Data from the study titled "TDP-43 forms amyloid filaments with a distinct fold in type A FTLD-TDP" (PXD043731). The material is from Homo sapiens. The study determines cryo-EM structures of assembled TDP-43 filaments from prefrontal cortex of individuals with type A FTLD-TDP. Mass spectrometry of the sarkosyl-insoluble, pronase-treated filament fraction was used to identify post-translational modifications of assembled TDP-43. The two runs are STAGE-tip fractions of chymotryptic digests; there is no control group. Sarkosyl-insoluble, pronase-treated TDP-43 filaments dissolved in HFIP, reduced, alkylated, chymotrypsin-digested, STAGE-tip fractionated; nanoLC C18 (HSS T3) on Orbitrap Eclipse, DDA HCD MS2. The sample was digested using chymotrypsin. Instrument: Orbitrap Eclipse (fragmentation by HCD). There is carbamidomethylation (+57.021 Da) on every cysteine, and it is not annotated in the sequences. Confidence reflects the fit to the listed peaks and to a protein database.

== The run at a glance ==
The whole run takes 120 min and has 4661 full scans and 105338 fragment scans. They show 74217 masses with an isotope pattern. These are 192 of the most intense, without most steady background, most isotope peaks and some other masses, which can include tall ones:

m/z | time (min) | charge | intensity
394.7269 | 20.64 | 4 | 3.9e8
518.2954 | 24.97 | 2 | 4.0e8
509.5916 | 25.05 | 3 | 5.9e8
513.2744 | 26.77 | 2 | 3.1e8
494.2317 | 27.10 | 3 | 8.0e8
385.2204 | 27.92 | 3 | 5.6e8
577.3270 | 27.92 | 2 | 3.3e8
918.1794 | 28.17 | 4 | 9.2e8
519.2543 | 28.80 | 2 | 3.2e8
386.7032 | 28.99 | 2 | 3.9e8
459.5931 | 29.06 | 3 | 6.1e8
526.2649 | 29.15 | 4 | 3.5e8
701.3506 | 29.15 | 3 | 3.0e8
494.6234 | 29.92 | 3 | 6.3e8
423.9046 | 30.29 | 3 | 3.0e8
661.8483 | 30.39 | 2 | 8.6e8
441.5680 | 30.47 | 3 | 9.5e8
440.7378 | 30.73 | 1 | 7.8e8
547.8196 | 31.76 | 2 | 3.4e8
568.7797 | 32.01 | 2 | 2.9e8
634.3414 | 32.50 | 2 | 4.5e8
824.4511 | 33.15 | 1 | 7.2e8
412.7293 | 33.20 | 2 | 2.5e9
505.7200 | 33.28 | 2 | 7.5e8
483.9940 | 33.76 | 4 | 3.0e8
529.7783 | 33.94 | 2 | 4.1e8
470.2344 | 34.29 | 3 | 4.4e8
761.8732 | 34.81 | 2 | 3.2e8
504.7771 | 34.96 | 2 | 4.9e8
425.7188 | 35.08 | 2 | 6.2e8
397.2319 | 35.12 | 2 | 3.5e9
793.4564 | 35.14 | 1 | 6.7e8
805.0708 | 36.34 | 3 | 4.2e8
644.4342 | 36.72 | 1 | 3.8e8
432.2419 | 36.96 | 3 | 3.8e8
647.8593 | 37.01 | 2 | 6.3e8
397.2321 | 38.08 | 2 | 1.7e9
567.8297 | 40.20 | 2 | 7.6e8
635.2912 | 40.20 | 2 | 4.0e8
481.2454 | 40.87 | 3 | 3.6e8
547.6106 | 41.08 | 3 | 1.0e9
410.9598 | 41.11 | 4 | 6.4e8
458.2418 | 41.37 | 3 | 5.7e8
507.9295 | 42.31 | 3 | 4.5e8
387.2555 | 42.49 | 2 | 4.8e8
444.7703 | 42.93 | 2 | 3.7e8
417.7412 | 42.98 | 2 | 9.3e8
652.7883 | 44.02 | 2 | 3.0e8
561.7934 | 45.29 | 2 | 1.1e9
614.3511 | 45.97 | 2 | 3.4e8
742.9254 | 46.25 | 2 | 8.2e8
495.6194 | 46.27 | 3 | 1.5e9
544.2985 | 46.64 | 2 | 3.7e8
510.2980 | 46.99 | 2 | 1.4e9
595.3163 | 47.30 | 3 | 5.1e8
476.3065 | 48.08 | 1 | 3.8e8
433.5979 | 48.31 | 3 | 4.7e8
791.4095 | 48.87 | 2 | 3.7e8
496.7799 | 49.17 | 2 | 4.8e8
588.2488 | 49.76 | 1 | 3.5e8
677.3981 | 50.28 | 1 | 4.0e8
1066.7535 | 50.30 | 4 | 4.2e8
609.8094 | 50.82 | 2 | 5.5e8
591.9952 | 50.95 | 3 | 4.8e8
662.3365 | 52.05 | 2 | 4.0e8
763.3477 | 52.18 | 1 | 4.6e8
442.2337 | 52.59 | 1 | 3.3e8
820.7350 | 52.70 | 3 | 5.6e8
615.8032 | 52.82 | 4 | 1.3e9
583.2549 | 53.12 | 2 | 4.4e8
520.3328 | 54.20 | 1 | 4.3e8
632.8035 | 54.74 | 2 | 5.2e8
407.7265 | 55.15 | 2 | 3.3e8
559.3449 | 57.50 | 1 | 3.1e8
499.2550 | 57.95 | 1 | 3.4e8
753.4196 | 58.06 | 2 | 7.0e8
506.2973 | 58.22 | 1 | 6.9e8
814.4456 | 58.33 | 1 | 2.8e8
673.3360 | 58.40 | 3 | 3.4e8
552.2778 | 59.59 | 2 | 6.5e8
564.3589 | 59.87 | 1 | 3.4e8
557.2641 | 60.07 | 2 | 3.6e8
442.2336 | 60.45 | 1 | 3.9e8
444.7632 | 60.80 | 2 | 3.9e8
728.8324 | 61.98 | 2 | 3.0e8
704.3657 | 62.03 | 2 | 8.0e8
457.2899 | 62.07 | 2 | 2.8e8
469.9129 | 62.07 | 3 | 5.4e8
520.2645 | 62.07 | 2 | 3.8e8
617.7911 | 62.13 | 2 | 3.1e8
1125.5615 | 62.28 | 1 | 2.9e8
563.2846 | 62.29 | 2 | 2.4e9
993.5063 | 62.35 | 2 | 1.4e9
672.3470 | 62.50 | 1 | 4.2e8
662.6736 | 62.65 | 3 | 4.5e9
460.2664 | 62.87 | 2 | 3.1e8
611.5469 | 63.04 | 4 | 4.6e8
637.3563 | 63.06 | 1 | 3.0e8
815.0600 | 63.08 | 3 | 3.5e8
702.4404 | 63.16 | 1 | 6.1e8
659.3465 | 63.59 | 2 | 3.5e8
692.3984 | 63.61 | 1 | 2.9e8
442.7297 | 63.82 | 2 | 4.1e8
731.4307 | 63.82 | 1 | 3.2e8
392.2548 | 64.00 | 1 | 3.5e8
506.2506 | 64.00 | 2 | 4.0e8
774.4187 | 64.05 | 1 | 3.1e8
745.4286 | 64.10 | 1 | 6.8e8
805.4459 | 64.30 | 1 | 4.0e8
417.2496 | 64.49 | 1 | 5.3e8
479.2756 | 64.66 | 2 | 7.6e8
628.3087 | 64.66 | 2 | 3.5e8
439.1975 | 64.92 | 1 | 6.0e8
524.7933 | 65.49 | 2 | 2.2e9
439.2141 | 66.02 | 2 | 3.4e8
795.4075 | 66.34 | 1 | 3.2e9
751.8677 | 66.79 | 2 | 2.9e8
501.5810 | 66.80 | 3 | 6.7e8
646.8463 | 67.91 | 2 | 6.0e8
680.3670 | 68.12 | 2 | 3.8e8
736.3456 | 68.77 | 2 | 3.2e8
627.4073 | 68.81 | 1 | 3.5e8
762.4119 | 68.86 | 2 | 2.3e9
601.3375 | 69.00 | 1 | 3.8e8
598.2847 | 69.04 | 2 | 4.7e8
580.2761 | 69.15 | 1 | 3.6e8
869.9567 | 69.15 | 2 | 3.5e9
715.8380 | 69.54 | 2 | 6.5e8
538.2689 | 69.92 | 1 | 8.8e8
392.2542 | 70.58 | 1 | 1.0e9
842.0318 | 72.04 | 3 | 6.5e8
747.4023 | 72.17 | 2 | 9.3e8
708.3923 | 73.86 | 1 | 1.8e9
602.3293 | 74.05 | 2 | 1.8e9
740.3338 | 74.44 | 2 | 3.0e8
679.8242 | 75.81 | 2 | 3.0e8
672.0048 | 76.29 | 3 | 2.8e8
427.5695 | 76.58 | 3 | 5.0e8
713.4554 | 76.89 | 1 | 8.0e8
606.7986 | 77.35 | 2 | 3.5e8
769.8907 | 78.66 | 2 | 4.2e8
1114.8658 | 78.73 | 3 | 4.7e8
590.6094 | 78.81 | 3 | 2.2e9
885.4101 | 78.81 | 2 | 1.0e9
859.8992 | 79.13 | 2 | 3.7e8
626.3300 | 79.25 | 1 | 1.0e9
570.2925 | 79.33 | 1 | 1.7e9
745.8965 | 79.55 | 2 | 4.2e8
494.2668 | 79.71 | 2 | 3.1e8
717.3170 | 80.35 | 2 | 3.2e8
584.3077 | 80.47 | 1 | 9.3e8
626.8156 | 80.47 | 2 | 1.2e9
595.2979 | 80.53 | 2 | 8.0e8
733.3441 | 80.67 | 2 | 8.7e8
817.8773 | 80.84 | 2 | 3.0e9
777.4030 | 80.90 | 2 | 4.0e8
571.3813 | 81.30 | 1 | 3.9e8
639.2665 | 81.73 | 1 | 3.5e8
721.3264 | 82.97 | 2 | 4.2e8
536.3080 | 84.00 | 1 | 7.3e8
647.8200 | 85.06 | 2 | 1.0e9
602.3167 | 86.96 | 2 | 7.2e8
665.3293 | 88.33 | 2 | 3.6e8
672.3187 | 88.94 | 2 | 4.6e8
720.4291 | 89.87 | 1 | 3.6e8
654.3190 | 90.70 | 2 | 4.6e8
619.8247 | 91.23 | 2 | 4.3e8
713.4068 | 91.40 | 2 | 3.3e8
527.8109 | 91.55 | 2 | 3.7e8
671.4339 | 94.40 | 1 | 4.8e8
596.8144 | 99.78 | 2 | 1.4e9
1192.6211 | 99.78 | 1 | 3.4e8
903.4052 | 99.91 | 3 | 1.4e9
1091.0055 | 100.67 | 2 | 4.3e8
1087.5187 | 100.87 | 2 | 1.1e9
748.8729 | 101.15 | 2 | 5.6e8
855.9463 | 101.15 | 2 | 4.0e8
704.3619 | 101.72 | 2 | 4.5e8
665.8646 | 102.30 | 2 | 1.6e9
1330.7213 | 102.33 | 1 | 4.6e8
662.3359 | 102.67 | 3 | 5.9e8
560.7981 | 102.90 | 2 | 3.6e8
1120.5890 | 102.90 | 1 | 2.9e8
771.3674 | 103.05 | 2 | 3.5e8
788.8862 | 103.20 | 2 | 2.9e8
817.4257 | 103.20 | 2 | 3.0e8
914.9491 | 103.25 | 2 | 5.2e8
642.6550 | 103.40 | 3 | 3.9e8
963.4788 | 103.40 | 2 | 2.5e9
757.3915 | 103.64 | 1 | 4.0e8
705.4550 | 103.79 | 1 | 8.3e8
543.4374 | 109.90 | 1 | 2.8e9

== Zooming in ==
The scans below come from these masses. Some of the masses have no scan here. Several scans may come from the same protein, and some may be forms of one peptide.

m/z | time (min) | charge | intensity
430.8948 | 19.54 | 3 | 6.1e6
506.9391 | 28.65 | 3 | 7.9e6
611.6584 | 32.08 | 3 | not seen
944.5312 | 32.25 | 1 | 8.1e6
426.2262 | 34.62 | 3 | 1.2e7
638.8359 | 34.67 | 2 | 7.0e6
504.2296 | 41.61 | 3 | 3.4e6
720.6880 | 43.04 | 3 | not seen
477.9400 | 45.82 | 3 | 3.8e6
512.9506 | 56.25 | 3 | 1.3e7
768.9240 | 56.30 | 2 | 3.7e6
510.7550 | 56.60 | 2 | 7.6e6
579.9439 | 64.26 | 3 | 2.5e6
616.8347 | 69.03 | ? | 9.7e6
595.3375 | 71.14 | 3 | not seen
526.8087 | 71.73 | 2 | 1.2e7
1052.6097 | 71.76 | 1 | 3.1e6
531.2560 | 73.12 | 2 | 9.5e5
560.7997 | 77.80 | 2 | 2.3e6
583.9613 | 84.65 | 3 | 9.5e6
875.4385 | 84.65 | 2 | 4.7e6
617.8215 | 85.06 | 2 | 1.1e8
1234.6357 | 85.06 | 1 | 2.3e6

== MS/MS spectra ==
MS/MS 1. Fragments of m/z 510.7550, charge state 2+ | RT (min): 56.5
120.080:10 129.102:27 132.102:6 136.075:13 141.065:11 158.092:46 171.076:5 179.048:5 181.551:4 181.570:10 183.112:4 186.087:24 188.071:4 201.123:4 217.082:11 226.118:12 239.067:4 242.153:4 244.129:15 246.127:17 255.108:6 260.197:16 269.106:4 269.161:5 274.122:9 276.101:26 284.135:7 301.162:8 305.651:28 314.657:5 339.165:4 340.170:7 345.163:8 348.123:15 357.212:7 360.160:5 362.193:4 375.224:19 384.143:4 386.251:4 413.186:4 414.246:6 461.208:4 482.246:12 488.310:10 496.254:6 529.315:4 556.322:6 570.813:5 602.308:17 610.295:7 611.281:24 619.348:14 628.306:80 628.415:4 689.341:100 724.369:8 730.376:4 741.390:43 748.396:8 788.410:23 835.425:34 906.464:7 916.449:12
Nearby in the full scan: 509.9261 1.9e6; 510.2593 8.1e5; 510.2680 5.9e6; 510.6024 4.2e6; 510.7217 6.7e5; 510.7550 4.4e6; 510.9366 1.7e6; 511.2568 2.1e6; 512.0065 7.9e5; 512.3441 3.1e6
Interpretation: NASEMIDKL
ID confidence: almost certain
Other candidates: -
Marked peaks: 158.092 -> a(2); 835.425 -> y(7); 186.087 -> b(2); 375.224 -> y(3); 260.197 -> y(2); 348.123 -> internal SEM; 619.348 -> y(5); 488.310 -> y(4); 748.396 -> y(6); 906.464 -> y(8); 357.212 -> y(3)-H2O; 132.102 -> y(1); 255.108 -> b(3)-H2O; 360.160 -> internal MID; 461.208 -> internal SEMI; 730.376 -> y(6)-H2O

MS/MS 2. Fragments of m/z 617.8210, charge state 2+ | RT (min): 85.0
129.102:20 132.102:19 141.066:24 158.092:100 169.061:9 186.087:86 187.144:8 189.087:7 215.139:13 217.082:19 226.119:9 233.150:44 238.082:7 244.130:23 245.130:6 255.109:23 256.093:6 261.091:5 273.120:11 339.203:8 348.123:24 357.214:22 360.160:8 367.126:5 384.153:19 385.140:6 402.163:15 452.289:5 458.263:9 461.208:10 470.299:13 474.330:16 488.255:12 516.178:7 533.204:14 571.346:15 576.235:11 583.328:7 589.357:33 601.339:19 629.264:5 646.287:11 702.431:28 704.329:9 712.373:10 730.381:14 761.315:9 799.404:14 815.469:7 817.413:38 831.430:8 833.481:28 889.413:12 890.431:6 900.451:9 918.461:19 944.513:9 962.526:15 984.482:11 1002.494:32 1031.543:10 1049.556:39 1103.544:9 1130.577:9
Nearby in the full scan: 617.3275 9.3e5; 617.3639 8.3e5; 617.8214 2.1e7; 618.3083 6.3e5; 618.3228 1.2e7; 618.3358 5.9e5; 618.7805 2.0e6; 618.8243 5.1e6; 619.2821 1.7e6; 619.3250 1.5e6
Relative to scan 1, this peptide measures about 214.13 Da heavier. Recurring here: scan 1's b(2) and y(1). Moved by the same mass: scan 1's y(2) to 474.330 (y(4) here), y(3) to 589.357 (y(5) here), y(5) to 833.481 (y(7) here), y(6) to 962.526 (y(8) here), y(7) to 1049.556 (y(9) here).
Interpretation: NASEMIDKLTL
ID confidence: almost certain
Other candidates: -
Marked peaks: 158.092 -> a(2); 186.087 -> b(2); 233.150 -> y(2); 1049.556 -> y(9); 589.357 -> y(5); 1002.494 -> b(9); 833.481 -> y(7); 348.123 -> internal SEM; 255.109 -> b(3)-H2O; 244.130 -> internal DK; 357.214 -> internal IDK; 217.082 -> internal SE; 384.153 -> b(4)-H2O; 132.102 -> y(1); 474.330 -> y(4); 402.163 -> b(4); 571.346 -> y(5)-H2O; 962.526 -> y(8); 533.204 -> b(5); 215.139 -> y(2)-H2O; 470.299 -> internal IDKL; 889.413 -> b(8); 488.255 -> internal MIDK; 984.482 -> b(9)-H2O; 273.120 -> b(3); 646.287 -> b(6); 1031.543 -> y(9)-H2O; 461.208 -> internal SEMI; 458.263 -> internal DKLT; 761.315 -> b(7); 169.061 -> b(2)-NH3; 1103.544 -> b(10); 944.513 -> y(8)-H2O; 360.160 -> internal MID; 189.087 -> internal SE-CO; 815.469 -> y(7)-H2O; 516.178 -> b(5)-NH3; 256.093 -> b(3)-NH3; 385.140 -> b(4)-NH3; 261.091 -> internal EM; 629.264 -> b(6)-NH3

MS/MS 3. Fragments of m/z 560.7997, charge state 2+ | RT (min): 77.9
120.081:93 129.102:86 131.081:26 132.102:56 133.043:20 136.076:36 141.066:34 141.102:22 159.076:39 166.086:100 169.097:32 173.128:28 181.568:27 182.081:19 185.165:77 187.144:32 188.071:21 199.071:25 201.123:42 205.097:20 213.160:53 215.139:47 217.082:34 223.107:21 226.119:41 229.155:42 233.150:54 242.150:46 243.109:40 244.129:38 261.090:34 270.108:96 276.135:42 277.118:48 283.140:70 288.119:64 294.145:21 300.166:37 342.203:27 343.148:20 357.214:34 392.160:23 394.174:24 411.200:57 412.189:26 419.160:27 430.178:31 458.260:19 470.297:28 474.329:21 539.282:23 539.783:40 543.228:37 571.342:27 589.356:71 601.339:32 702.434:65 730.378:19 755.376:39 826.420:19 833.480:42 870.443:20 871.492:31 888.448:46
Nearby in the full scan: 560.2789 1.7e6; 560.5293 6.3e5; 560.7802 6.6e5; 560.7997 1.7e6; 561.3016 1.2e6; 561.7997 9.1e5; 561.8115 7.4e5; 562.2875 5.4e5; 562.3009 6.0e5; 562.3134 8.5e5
Relative to scan 2, the neutral mass is about 114.04 Da lighter. Recurring here: scan 2's y(1), y(2), y(4), y(5) and y(7). Moved by the same mass: scan 2's b(3) to 159.076 (b(2) here), b(4) to 288.119 (b(3) here), b(5) to 419.160 (b(4) here), b(9) to 888.448 (b(8) here).
Interpretation: ASEMIDKLTL
ID confidence: almost certain
Other candidates: -
Marked peaks: 270.108 -> b(3)-H2O; 589.356 -> y(5); 702.434 -> y(6); 288.119 -> b(3); 132.102 -> y(1); 233.150 -> y(2); 215.139 -> y(2)-H2O; 888.448 -> b(8); 833.480 -> y(7); 159.076 -> b(2); 141.066 -> b(2)-H2O; 357.214 -> internal IDK; 470.297 -> internal IDKL; 571.342 -> y(5)-H2O; 419.160 -> b(4); 131.081 -> a(2); 474.329 -> y(4); 870.443 -> b(8)-H2O; 458.260 -> internal DKLT

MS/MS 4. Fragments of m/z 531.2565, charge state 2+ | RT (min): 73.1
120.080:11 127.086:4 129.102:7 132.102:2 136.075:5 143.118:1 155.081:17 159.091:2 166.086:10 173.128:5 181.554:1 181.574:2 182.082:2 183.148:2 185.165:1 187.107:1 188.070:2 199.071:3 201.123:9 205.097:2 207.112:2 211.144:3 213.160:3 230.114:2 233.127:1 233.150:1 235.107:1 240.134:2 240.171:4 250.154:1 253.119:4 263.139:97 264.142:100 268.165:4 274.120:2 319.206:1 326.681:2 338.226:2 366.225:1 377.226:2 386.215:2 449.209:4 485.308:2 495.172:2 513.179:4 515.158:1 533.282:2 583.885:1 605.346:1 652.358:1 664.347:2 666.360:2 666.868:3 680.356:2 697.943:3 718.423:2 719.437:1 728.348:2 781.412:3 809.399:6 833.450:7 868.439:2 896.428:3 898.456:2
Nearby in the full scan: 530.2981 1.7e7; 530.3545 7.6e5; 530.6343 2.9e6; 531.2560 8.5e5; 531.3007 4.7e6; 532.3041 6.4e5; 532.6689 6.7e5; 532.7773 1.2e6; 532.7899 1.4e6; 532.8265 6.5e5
Interpretation: TQRFFESF
ID confidence: highly likely
Other candidates: -
Marked peaks: 120.080 -> imm(F); 166.086 -> y(1); 809.399 -> b(6); 253.119 -> y(2); 896.428 -> b(7); 680.356 -> b(5); 386.215 -> b(3); 230.114 -> b(2); 533.282 -> b(4); 235.107 -> y(2)-H2O; 652.358 -> a(5)

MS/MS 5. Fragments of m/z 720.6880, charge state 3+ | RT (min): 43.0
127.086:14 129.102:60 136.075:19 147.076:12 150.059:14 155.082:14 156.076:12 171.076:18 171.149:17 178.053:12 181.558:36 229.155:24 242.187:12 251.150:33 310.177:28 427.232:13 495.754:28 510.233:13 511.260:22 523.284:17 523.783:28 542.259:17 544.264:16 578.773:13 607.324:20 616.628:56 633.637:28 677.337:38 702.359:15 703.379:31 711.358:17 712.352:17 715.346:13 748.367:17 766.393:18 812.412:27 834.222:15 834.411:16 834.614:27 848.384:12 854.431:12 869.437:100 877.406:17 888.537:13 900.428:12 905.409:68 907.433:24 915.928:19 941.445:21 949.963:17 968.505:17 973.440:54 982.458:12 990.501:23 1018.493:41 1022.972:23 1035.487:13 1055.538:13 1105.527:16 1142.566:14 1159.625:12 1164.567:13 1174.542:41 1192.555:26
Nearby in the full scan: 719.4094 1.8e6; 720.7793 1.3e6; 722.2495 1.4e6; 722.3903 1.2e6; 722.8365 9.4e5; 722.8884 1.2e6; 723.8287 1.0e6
Interpretation: SSSSGRATGGGLSSVGGGSSTIKY
ID confidence: highly likely
Other candidates: -
Marked peaks: 869.437 -> y(9); 905.409 -> b(11); 1174.542 -> b(14)-H2O; 1018.493 -> b(12); 310.177 -> y(2); 812.412 -> y(8); 1192.555 -> b(14); 990.501 -> a(12); 136.075 -> imm(Y); 968.505 -> y(10); 544.264 -> b(13)-H2O^2; 1105.527 -> b(13); 1142.566 -> y(12); 1164.567 -> a(14); 1055.538 -> y(11); 848.384 -> b(10); 147.076 -> a(2)

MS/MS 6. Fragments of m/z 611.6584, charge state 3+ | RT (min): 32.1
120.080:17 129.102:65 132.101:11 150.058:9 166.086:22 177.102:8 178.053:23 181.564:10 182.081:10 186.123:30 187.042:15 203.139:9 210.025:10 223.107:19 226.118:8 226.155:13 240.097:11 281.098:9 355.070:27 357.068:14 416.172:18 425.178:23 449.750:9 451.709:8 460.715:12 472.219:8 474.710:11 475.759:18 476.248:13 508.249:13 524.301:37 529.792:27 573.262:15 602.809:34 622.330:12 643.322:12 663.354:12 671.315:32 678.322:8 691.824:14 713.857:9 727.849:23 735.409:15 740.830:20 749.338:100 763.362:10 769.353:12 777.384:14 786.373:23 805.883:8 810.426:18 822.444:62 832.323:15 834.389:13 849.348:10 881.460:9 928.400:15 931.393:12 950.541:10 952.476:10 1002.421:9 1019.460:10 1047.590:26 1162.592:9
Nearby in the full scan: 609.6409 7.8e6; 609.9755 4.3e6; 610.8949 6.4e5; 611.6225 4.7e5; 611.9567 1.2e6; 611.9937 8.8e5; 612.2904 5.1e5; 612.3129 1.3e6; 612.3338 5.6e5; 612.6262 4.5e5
Interpretation: NVTNKNDPKSINSRVF
ID confidence: almost certain
Other candidates: -
Marked peaks: 822.444 -> y(7); 524.301 -> y(9)^2; 186.123 -> a(2); 1047.590 -> y(9); 786.373 -> b(7); 166.086 -> y(1); 810.426 -> y(14)^2; 120.080 -> imm(F); 735.409 -> y(6); 622.330 -> y(5); 769.353 -> b(7)-NH3; 950.541 -> y(8)

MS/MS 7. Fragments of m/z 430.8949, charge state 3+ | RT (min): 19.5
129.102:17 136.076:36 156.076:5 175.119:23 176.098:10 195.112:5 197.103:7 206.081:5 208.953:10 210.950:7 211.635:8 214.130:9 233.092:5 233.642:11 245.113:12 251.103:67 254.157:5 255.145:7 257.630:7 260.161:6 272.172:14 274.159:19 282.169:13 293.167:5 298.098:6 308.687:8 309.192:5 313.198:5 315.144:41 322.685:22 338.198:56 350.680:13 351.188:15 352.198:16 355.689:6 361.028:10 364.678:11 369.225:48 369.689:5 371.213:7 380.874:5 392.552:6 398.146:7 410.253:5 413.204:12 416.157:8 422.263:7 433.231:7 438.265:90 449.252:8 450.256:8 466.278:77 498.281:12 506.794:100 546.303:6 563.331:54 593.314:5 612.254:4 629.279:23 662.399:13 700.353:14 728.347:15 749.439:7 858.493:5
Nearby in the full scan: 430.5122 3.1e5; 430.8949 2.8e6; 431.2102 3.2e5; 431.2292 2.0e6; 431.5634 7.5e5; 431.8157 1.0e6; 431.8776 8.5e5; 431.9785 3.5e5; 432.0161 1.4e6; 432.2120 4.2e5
Interpretation: DYHGRVPPPPR
ID confidence: almost certain
Other candidates: -
Marked peaks: 506.794 -> y(9)^2; 438.265 -> y(8)^2; 466.278 -> y(4); 251.103 -> a(2); 338.198 -> y(9)^3; 563.331 -> y(5); 369.225 -> y(3); 315.144 -> b(5)^2; 136.076 -> imm(Y); 175.119 -> y(1); 629.279 -> b(5); 352.198 -> y(3)-NH3; 728.347 -> b(6); 351.188 -> internal HGR; 272.172 -> y(2); 700.353 -> a(6); 282.169 -> y(5)^2; 662.399 -> y(6); 413.204 -> b(7)^2; 498.281 -> y(9)-NH3^2; 364.678 -> b(6)^2; 233.642 -> y(4)^2; 214.130 -> internal GR; 450.256 -> internal HGRV; 449.252 -> y(4)-NH3; 416.157 -> b(3); 255.145 -> y(2)-NH3; 398.146 -> b(3)-H2O; 392.552 -> y(10)^3; 546.303 -> y(5)-NH3; 858.493 -> y(8)-NH3; 195.112 -> internal PP; 410.253 -> internal GRVP; 313.198 -> internal GRV; 612.254 -> b(5)-NH3

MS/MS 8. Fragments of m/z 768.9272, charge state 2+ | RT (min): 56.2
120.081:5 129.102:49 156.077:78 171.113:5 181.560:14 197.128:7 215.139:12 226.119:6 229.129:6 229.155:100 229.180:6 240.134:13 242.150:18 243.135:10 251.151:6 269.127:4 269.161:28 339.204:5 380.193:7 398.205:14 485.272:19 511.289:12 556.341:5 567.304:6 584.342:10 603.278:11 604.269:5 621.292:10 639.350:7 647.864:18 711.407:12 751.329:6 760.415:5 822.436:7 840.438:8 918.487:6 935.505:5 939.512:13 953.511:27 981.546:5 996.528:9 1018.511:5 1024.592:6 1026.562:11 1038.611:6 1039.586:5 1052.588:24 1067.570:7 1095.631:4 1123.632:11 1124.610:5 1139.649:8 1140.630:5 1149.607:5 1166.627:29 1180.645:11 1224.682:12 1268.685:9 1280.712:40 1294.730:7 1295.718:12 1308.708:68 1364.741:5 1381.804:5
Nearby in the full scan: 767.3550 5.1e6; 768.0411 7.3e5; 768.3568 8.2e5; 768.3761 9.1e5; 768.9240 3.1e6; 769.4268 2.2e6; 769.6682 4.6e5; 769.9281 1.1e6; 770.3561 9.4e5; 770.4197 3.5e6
Interpretation: AAVAGENARVIAGQPL
ID confidence: almost certain
Other candidates: -
Marked peaks: 229.155 -> y(2); 1308.708 -> b(14); 1280.712 -> a(14); 1052.588 -> b(11); 485.272 -> y(5); 242.150 -> b(3); 939.512 -> b(10); 511.289 -> y(10)-NH3^2; 1224.682 -> y(12); 1295.718 -> y(13); 1123.632 -> b(12); 1180.645 -> b(13); 840.438 -> b(9); 639.350 -> y(13)-H2O^2; 822.436 -> b(9)-H2O; 1038.611 -> y(10); 1024.592 -> a(11); 339.204 -> y(3)-H2O; 760.415 -> parent-NH3^2; 1095.631 -> a(12)
Probable second peptide in the scan: LEKNVNQSLLELH, 2+, precursor 768.92. Ions: 156.077 -> y(1); 243.135 -> b(2); 269.161 -> y(2); 398.205 -> y(3); 584.342 -> b(5); 711.407 -> y(6); 953.511 -> y(8); 1026.562 -> b(9); 1139.649 -> b(10); 1166.627 -> y(10); 1268.685 -> b(11)

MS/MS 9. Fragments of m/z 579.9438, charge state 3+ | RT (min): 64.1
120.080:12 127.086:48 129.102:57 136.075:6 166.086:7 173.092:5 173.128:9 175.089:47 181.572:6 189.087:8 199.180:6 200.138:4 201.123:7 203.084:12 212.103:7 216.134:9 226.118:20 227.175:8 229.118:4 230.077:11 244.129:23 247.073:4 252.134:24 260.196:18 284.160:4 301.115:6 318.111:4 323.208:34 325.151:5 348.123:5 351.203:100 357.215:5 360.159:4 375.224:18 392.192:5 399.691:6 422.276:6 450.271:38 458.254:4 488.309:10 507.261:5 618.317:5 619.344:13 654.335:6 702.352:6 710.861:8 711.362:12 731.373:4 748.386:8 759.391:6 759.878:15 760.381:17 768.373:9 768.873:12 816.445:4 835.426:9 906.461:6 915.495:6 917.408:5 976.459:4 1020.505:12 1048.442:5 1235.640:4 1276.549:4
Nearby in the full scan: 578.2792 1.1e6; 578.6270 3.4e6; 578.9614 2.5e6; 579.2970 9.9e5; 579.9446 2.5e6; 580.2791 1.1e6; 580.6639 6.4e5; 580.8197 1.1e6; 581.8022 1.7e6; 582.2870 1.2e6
Against scan 1, this peptide measures about 717.31 Da heavier. Shared peaks include that scan's y(2), y(3), y(4), y(5), y(6), y(7) and y(8).
Interpretation: AMDNASKNASEMIDKL
ID confidence: almost certain
Other candidates: -
Marked peaks: 175.089 -> a(2); 260.196 -> y(2); 375.224 -> y(3); 619.344 -> y(5); 1020.505 -> y(9); 203.084 -> b(2); 768.873 -> y(14)^2 13C; 711.362 -> y(13)^2 13C; 488.309 -> y(4); 835.426 -> y(7); 768.373 -> y(14)^2; 710.861 -> y(13)^2; 748.386 -> y(6); 301.115 -> internal DNA; 702.352 -> y(13)-NH3^2; 906.461 -> y(8); 618.317 -> y(11)^2; 357.215 -> y(3)-H2O; 348.123 -> internal SEM; 731.373 -> y(6)-NH3; 360.159 -> internal MID; 318.111 -> b(3); 1235.640 -> y(11)

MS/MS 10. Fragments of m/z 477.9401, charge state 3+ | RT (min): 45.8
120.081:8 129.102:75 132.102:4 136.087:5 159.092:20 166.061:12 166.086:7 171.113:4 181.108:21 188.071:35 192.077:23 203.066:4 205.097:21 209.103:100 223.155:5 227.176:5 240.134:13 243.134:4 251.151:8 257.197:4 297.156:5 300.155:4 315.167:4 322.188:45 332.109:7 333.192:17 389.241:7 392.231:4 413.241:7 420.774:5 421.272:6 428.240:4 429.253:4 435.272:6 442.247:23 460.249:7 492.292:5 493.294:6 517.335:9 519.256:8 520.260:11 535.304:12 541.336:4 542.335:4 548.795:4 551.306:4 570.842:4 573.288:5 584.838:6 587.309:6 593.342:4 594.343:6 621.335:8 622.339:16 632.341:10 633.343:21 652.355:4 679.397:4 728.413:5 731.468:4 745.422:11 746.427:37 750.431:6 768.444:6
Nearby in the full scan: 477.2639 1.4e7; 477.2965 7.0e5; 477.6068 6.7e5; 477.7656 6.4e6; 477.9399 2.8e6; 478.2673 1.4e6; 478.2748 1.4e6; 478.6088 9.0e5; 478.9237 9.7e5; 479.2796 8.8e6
Interpretation: KSDELQTIKKEL
ID confidence: highly likely
Other candidates: -
Marked peaks: 517.335 -> y(4); 389.241 -> y(3); 166.086 -> b(3)^2; 573.288 -> b(5); 731.468 -> y(6); 652.355 -> y(11)^2; 243.134 -> y(2)-H2O; 132.102 -> y(1)
Probable second peptide in the scan: AHLLGEKW, 2+, precursor 477.26. Ions: 205.097 -> y(1); 209.103 -> b(2); 322.188 -> b(3); 333.192 -> y(2); 435.272 -> b(4); 492.292 -> b(5); 519.256 -> y(4); 621.335 -> b(6); 632.341 -> y(5); 745.422 -> y(6)

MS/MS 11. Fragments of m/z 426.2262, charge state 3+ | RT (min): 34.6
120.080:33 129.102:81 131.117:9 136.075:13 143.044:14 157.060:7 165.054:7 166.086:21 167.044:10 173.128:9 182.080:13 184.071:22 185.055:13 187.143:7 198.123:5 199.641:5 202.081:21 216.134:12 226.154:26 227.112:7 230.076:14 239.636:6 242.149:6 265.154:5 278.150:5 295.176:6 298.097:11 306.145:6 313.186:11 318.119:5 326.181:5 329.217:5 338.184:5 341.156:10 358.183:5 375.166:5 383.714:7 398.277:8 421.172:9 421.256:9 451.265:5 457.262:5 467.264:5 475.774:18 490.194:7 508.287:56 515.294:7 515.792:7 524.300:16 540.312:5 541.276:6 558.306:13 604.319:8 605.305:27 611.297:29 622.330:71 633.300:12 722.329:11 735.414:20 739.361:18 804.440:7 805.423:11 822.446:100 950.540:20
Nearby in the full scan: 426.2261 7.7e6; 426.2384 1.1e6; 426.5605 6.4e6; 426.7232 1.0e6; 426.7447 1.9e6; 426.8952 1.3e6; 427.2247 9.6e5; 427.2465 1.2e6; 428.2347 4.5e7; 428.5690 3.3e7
Relative to scan 6, the neutral mass is about 556.30 Da lighter. Shared peaks include that scan's y(1), y(5), y(6), y(7), y(8) and y(9)^2. Moved by the same mass: that scan's b(7) to 230.076 (b(2) here).
Interpretation: NDPKSINSRVF
ID confidence: almost certain
Other candidates: -
Marked peaks: 822.446 -> y(7); 622.330 -> y(5); 508.287 -> y(4); 120.080 -> imm(F); 605.305 -> y(5)-NH3; 226.154 -> internal PK; 166.086 -> y(1); 202.081 -> a(2); 950.540 -> y(8); 735.414 -> y(6); 475.774 -> y(8)^2; 524.300 -> y(9)^2; 230.076 -> b(2); 216.134 -> internal KS; 805.423 -> y(7)-NH3; 313.186 -> internal PKS; 421.256 -> y(3); 604.319 -> y(5)-H2O; 804.440 -> y(7)-H2O; 515.792 -> y(9)-NH3^2; 515.294 -> y(9)-H2O^2; 295.176 -> internal PKS-H2O; 467.264 -> y(8)-NH3^2; 540.312 -> internal PKSIN; 329.217 -> internal KSI; 358.183 -> internal NSR; 198.123 -> internal KS-H2O; 265.154 -> y(2)

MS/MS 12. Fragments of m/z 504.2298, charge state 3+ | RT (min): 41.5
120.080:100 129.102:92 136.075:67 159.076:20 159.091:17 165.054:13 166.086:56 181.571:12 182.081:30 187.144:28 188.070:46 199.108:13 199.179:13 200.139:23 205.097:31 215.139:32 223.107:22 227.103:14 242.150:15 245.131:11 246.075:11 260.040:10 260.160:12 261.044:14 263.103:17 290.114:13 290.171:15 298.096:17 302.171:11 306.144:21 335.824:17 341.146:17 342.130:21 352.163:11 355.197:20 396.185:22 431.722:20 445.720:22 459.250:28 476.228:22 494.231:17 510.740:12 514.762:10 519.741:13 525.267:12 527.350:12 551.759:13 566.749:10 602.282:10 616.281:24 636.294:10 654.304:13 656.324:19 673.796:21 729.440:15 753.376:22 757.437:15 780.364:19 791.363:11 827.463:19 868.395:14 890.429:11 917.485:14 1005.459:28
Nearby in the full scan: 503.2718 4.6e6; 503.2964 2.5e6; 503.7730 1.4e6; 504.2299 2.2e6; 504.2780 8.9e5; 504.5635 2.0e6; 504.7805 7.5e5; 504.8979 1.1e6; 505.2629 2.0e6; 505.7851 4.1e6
Interpretation: HCDKLHVDPENF
ID confidence: almost certain
Other candidates: -
Marked peaks: 120.080 -> imm(F); 166.086 -> y(1); 1005.459 -> b(8); 616.281 -> b(10)^2; 445.720 -> b(7)^2; 396.185 -> b(6)^2; 342.130 -> internal DPE; 494.231 -> b(8)-H2O^2; 298.096 -> b(2); 263.103 -> y(2)-NH3; 341.146 -> internal PEN; 654.304 -> b(5); 551.759 -> b(9)^2; 791.363 -> b(6); 890.429 -> b(7); 352.163 -> internal HVD; 636.294 -> b(5)-H2O

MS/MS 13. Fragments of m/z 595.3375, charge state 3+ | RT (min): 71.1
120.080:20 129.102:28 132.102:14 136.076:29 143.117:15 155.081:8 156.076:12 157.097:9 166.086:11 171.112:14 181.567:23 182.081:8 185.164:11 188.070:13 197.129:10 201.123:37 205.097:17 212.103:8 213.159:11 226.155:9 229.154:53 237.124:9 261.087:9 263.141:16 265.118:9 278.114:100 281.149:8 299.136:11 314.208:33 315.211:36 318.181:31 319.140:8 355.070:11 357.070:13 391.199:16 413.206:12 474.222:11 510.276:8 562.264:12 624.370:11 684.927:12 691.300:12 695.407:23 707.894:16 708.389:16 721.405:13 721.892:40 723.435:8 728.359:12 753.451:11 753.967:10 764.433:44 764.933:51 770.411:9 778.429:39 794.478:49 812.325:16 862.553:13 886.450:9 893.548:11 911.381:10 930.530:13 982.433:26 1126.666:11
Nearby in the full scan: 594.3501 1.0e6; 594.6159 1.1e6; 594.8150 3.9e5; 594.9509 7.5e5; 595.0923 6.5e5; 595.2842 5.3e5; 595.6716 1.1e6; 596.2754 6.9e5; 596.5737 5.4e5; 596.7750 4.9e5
Against scan 7, this peptide measures about 493.33 Da heavier. Recurring here: scan 7's b(6) and b(7)^2. Shifted by that mass, divided by the ion's charge: scan 7's y(3) to 862.553 (y(8) here), y(8)^2 to 684.927 (y(13)^2 here), y(9)^2 to 753.451 (y(14)^2 here).
Interpretation: DYHGRVPPPPRAVIPL
ID confidence: almost certain
Other candidates: -
Marked peaks: 229.154 -> y(2); 721.892 -> b(13)^2; 778.429 -> b(14)^2; 136.076 -> imm(Y); 132.102 -> y(1); 862.553 -> y(8); 728.359 -> b(6); 413.206 -> b(7)^2; 684.927 -> y(13)^2; 753.451 -> y(14)^2; 261.087 -> b(2)-H2O

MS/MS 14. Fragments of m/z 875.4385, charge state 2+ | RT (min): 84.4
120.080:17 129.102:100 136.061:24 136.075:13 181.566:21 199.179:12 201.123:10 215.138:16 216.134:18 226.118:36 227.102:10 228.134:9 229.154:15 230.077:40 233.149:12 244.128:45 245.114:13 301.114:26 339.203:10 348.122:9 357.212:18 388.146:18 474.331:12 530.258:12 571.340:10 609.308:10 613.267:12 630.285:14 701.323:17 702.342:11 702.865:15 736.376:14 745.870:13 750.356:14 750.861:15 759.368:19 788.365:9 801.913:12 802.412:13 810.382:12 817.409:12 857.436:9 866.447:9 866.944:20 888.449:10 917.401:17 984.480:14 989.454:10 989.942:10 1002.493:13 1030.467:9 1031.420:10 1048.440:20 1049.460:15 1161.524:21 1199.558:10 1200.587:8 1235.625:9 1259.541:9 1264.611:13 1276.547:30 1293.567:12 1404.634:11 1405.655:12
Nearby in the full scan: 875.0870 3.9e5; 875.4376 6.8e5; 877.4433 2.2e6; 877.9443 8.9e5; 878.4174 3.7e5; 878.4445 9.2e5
Compared with scan 2, the neutral mass is about 515.23 Da heavier. Recurring here: scan 2's y(2) and y(4). Shifted by that mass: scan 2's b(2) to 701.323 (b(7) here), b(3) to 788.365 (b(8) here), b(4) to 917.401 (b(9) here), b(5) to 1048.440 (b(10) here), b(6) to 1161.524 (b(11) here).
Interpretation: DNASKNASEMIDKLTL
ID confidence: almost certain
Other candidates: -
Marked peaks: 230.077 -> b(2); 1276.547 -> b(12); 301.114 -> b(3); 1161.524 -> b(11); 1048.440 -> b(10); 759.368 -> b(14)^2; 357.212 -> internal IDK; 388.146 -> b(4); 701.323 -> b(7); 917.401 -> b(9); 215.138 -> y(2)-H2O; 750.861 -> b(14)-NH3^2; 630.285 -> b(6); 750.356 -> b(14)-H2O^2; 474.331 -> y(4); 613.267 -> b(6)-NH3; 233.149 -> y(2); 1404.634 -> b(13); 1031.420 -> b(10)-NH3; 571.340 -> y(5)-H2O; 609.308 -> y(11)-NH3^2; 788.365 -> b(8); 348.122 -> internal SEM

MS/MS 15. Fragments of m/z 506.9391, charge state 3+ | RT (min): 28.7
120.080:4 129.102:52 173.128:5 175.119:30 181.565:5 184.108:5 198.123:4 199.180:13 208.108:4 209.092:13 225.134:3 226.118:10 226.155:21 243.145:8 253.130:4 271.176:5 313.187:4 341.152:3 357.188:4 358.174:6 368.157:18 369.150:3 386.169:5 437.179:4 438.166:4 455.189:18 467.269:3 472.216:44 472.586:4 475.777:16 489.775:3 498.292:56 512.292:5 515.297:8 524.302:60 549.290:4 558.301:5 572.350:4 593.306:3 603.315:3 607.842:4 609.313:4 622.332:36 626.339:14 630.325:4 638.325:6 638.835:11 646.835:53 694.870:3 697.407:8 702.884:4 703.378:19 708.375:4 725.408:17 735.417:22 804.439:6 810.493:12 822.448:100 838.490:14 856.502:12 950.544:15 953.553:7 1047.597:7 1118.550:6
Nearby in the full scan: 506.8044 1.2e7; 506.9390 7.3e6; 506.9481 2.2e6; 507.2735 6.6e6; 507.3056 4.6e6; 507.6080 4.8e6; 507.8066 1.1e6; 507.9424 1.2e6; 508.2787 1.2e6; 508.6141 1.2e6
Compared with scan 11, the neutral mass is about 242.14 Da heavier. Recurring here: that scan's y(5), y(6), y(7), y(8), y(8)^2 and y(9)^2. Moved by the same mass: that scan's b(2) to 472.216 (b(4) here).
Interpretation: NKNDPKSINSRVF
ID confidence: almost certain
Other candidates: -
Marked peaks: 822.448 -> y(7); 524.302 -> y(9)^2; 472.216 -> b(4); 622.332 -> y(5); 735.417 -> y(6); 226.155 -> internal PK; 455.189 -> b(4)-NH3; 475.777 -> y(8)^2; 950.544 -> y(8); 638.835 -> y(11)^2; 226.118 -> b(2)-NH3; 243.145 -> b(2); 515.297 -> y(9)-H2O^2; 1047.597 -> y(9); 358.174 -> internal KND; 804.439 -> y(7)-H2O; 702.884 -> y(12)^2; 357.188 -> b(3); 313.187 -> internal PKS; 630.325 -> y(11)-NH3^2; 120.080 -> imm(F); 225.134 -> b(2)-H2O

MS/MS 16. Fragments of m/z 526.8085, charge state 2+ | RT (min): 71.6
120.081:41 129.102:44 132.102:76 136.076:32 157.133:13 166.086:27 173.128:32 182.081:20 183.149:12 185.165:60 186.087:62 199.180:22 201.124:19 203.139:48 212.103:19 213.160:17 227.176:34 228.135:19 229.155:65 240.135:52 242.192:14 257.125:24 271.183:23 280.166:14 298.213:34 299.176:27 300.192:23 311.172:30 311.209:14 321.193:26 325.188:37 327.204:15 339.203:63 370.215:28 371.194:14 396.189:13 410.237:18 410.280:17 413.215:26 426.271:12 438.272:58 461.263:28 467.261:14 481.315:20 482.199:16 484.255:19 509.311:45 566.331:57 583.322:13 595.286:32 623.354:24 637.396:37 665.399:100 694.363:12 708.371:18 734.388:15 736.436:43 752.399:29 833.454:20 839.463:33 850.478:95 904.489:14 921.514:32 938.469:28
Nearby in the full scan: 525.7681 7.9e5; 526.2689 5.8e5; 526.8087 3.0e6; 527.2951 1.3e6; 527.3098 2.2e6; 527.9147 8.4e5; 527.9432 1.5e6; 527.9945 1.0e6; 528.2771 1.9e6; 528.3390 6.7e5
Interpretation: (pyro)-QKVVAGVANAL
ID confidence: almost certain
Other candidates: -
Marked peaks: 665.399 -> b(7); 850.478 -> b(9); 132.102 -> y(1); 339.203 -> b(3); 438.272 -> b(4); 566.331 -> b(6); 240.135 -> b(2); 203.139 -> y(2); 509.311 -> b(5); 736.436 -> b(8); 921.514 -> b(10); 461.263 -> b(10)^2; 321.193 -> b(3)-H2O; 257.125 -> internal ANA; 481.315 -> a(5); 833.454 -> b(9)-NH3; 228.135 -> internal VAG; 410.280 -> a(4); 327.204 -> internal VVAG; 371.194 -> y(4)-NH3; 311.209 -> a(3); 904.489 -> b(10)-NH3

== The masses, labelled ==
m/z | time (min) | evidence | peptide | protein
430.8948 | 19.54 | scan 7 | DYHGRVPPPPR | RALYL
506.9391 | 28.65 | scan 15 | NKNDPKSINSRVF | RALYL (or a close relative)
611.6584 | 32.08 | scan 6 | NVTNKNDPKSINSRVF | RALYL (or a close relative)
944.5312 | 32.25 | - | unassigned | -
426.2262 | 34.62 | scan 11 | NDPKSINSRVF | RALYL (or a close relative)
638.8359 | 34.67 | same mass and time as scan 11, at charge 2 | NDPKSINSRVF | RALYL (or a close relative)
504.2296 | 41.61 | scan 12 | HCDKLHVDPENF | HBB (or a close relative)
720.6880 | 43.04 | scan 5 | SSSSGRATGGGLSSVGGGSSTIKY | KRT6B (or a close relative)
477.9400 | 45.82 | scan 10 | KSDELQTIKKEL | RALYL
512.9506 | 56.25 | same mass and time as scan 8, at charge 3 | AAVAGENARVIAGQPL | RALYL
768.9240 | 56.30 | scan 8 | AAVAGENARVIAGQPL | RALYL
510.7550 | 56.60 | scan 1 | NASEMIDKL | ATP5F1C
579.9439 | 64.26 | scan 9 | AMDNASKNASEMIDKL | ATP5F1C
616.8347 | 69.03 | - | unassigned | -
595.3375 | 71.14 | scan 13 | DYHGRVPPPPRAVIPL | RALYL
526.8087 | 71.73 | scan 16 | (pyro)-QKVVAGVANAL | HBB (or a close relative)
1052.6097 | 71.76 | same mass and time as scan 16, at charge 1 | (pyro)-QKVVAGVANAL | HBB (or a close relative)
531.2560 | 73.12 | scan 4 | TQRFFESF | HBB (or a close relative)
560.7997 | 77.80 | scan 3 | ASEMIDKLTL | ATP5F1C
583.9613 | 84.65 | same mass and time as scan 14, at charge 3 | DNASKNASEMIDKLTL | ATP5F1C
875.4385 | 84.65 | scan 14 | DNASKNASEMIDKLTL | ATP5F1C
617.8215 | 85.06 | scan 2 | NASEMIDKLTL | ATP5F1C
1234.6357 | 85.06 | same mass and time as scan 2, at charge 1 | NASEMIDKLTL | ATP5F1C

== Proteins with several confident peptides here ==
- Scans 1, 2, 3, 9 and 14: 5 peptides of ATP synthase F(1) complex subunit gamma, mitochondrial (ATP5F1C, P36542). These scans cover residues 256-273 of its 298 residues.
- Scans 4, 12 and 16: 3 peptides of Hemoglobin subunit beta (HBB, P68871). These scans cover residues 39-46, 93-104 and 132-142 of its 147 residues. Each could also come from a close relative.
- Scans 6, 7, 8, 10, 11, 13 and 15: 7 peptides of RNA-binding Raly-like protein (RALYL, Q86SE5). These scans cover residues 9-24, 70-85, 141-156 and 192-203 of its 291 residues. 3 of the peptides could also come from a close relative.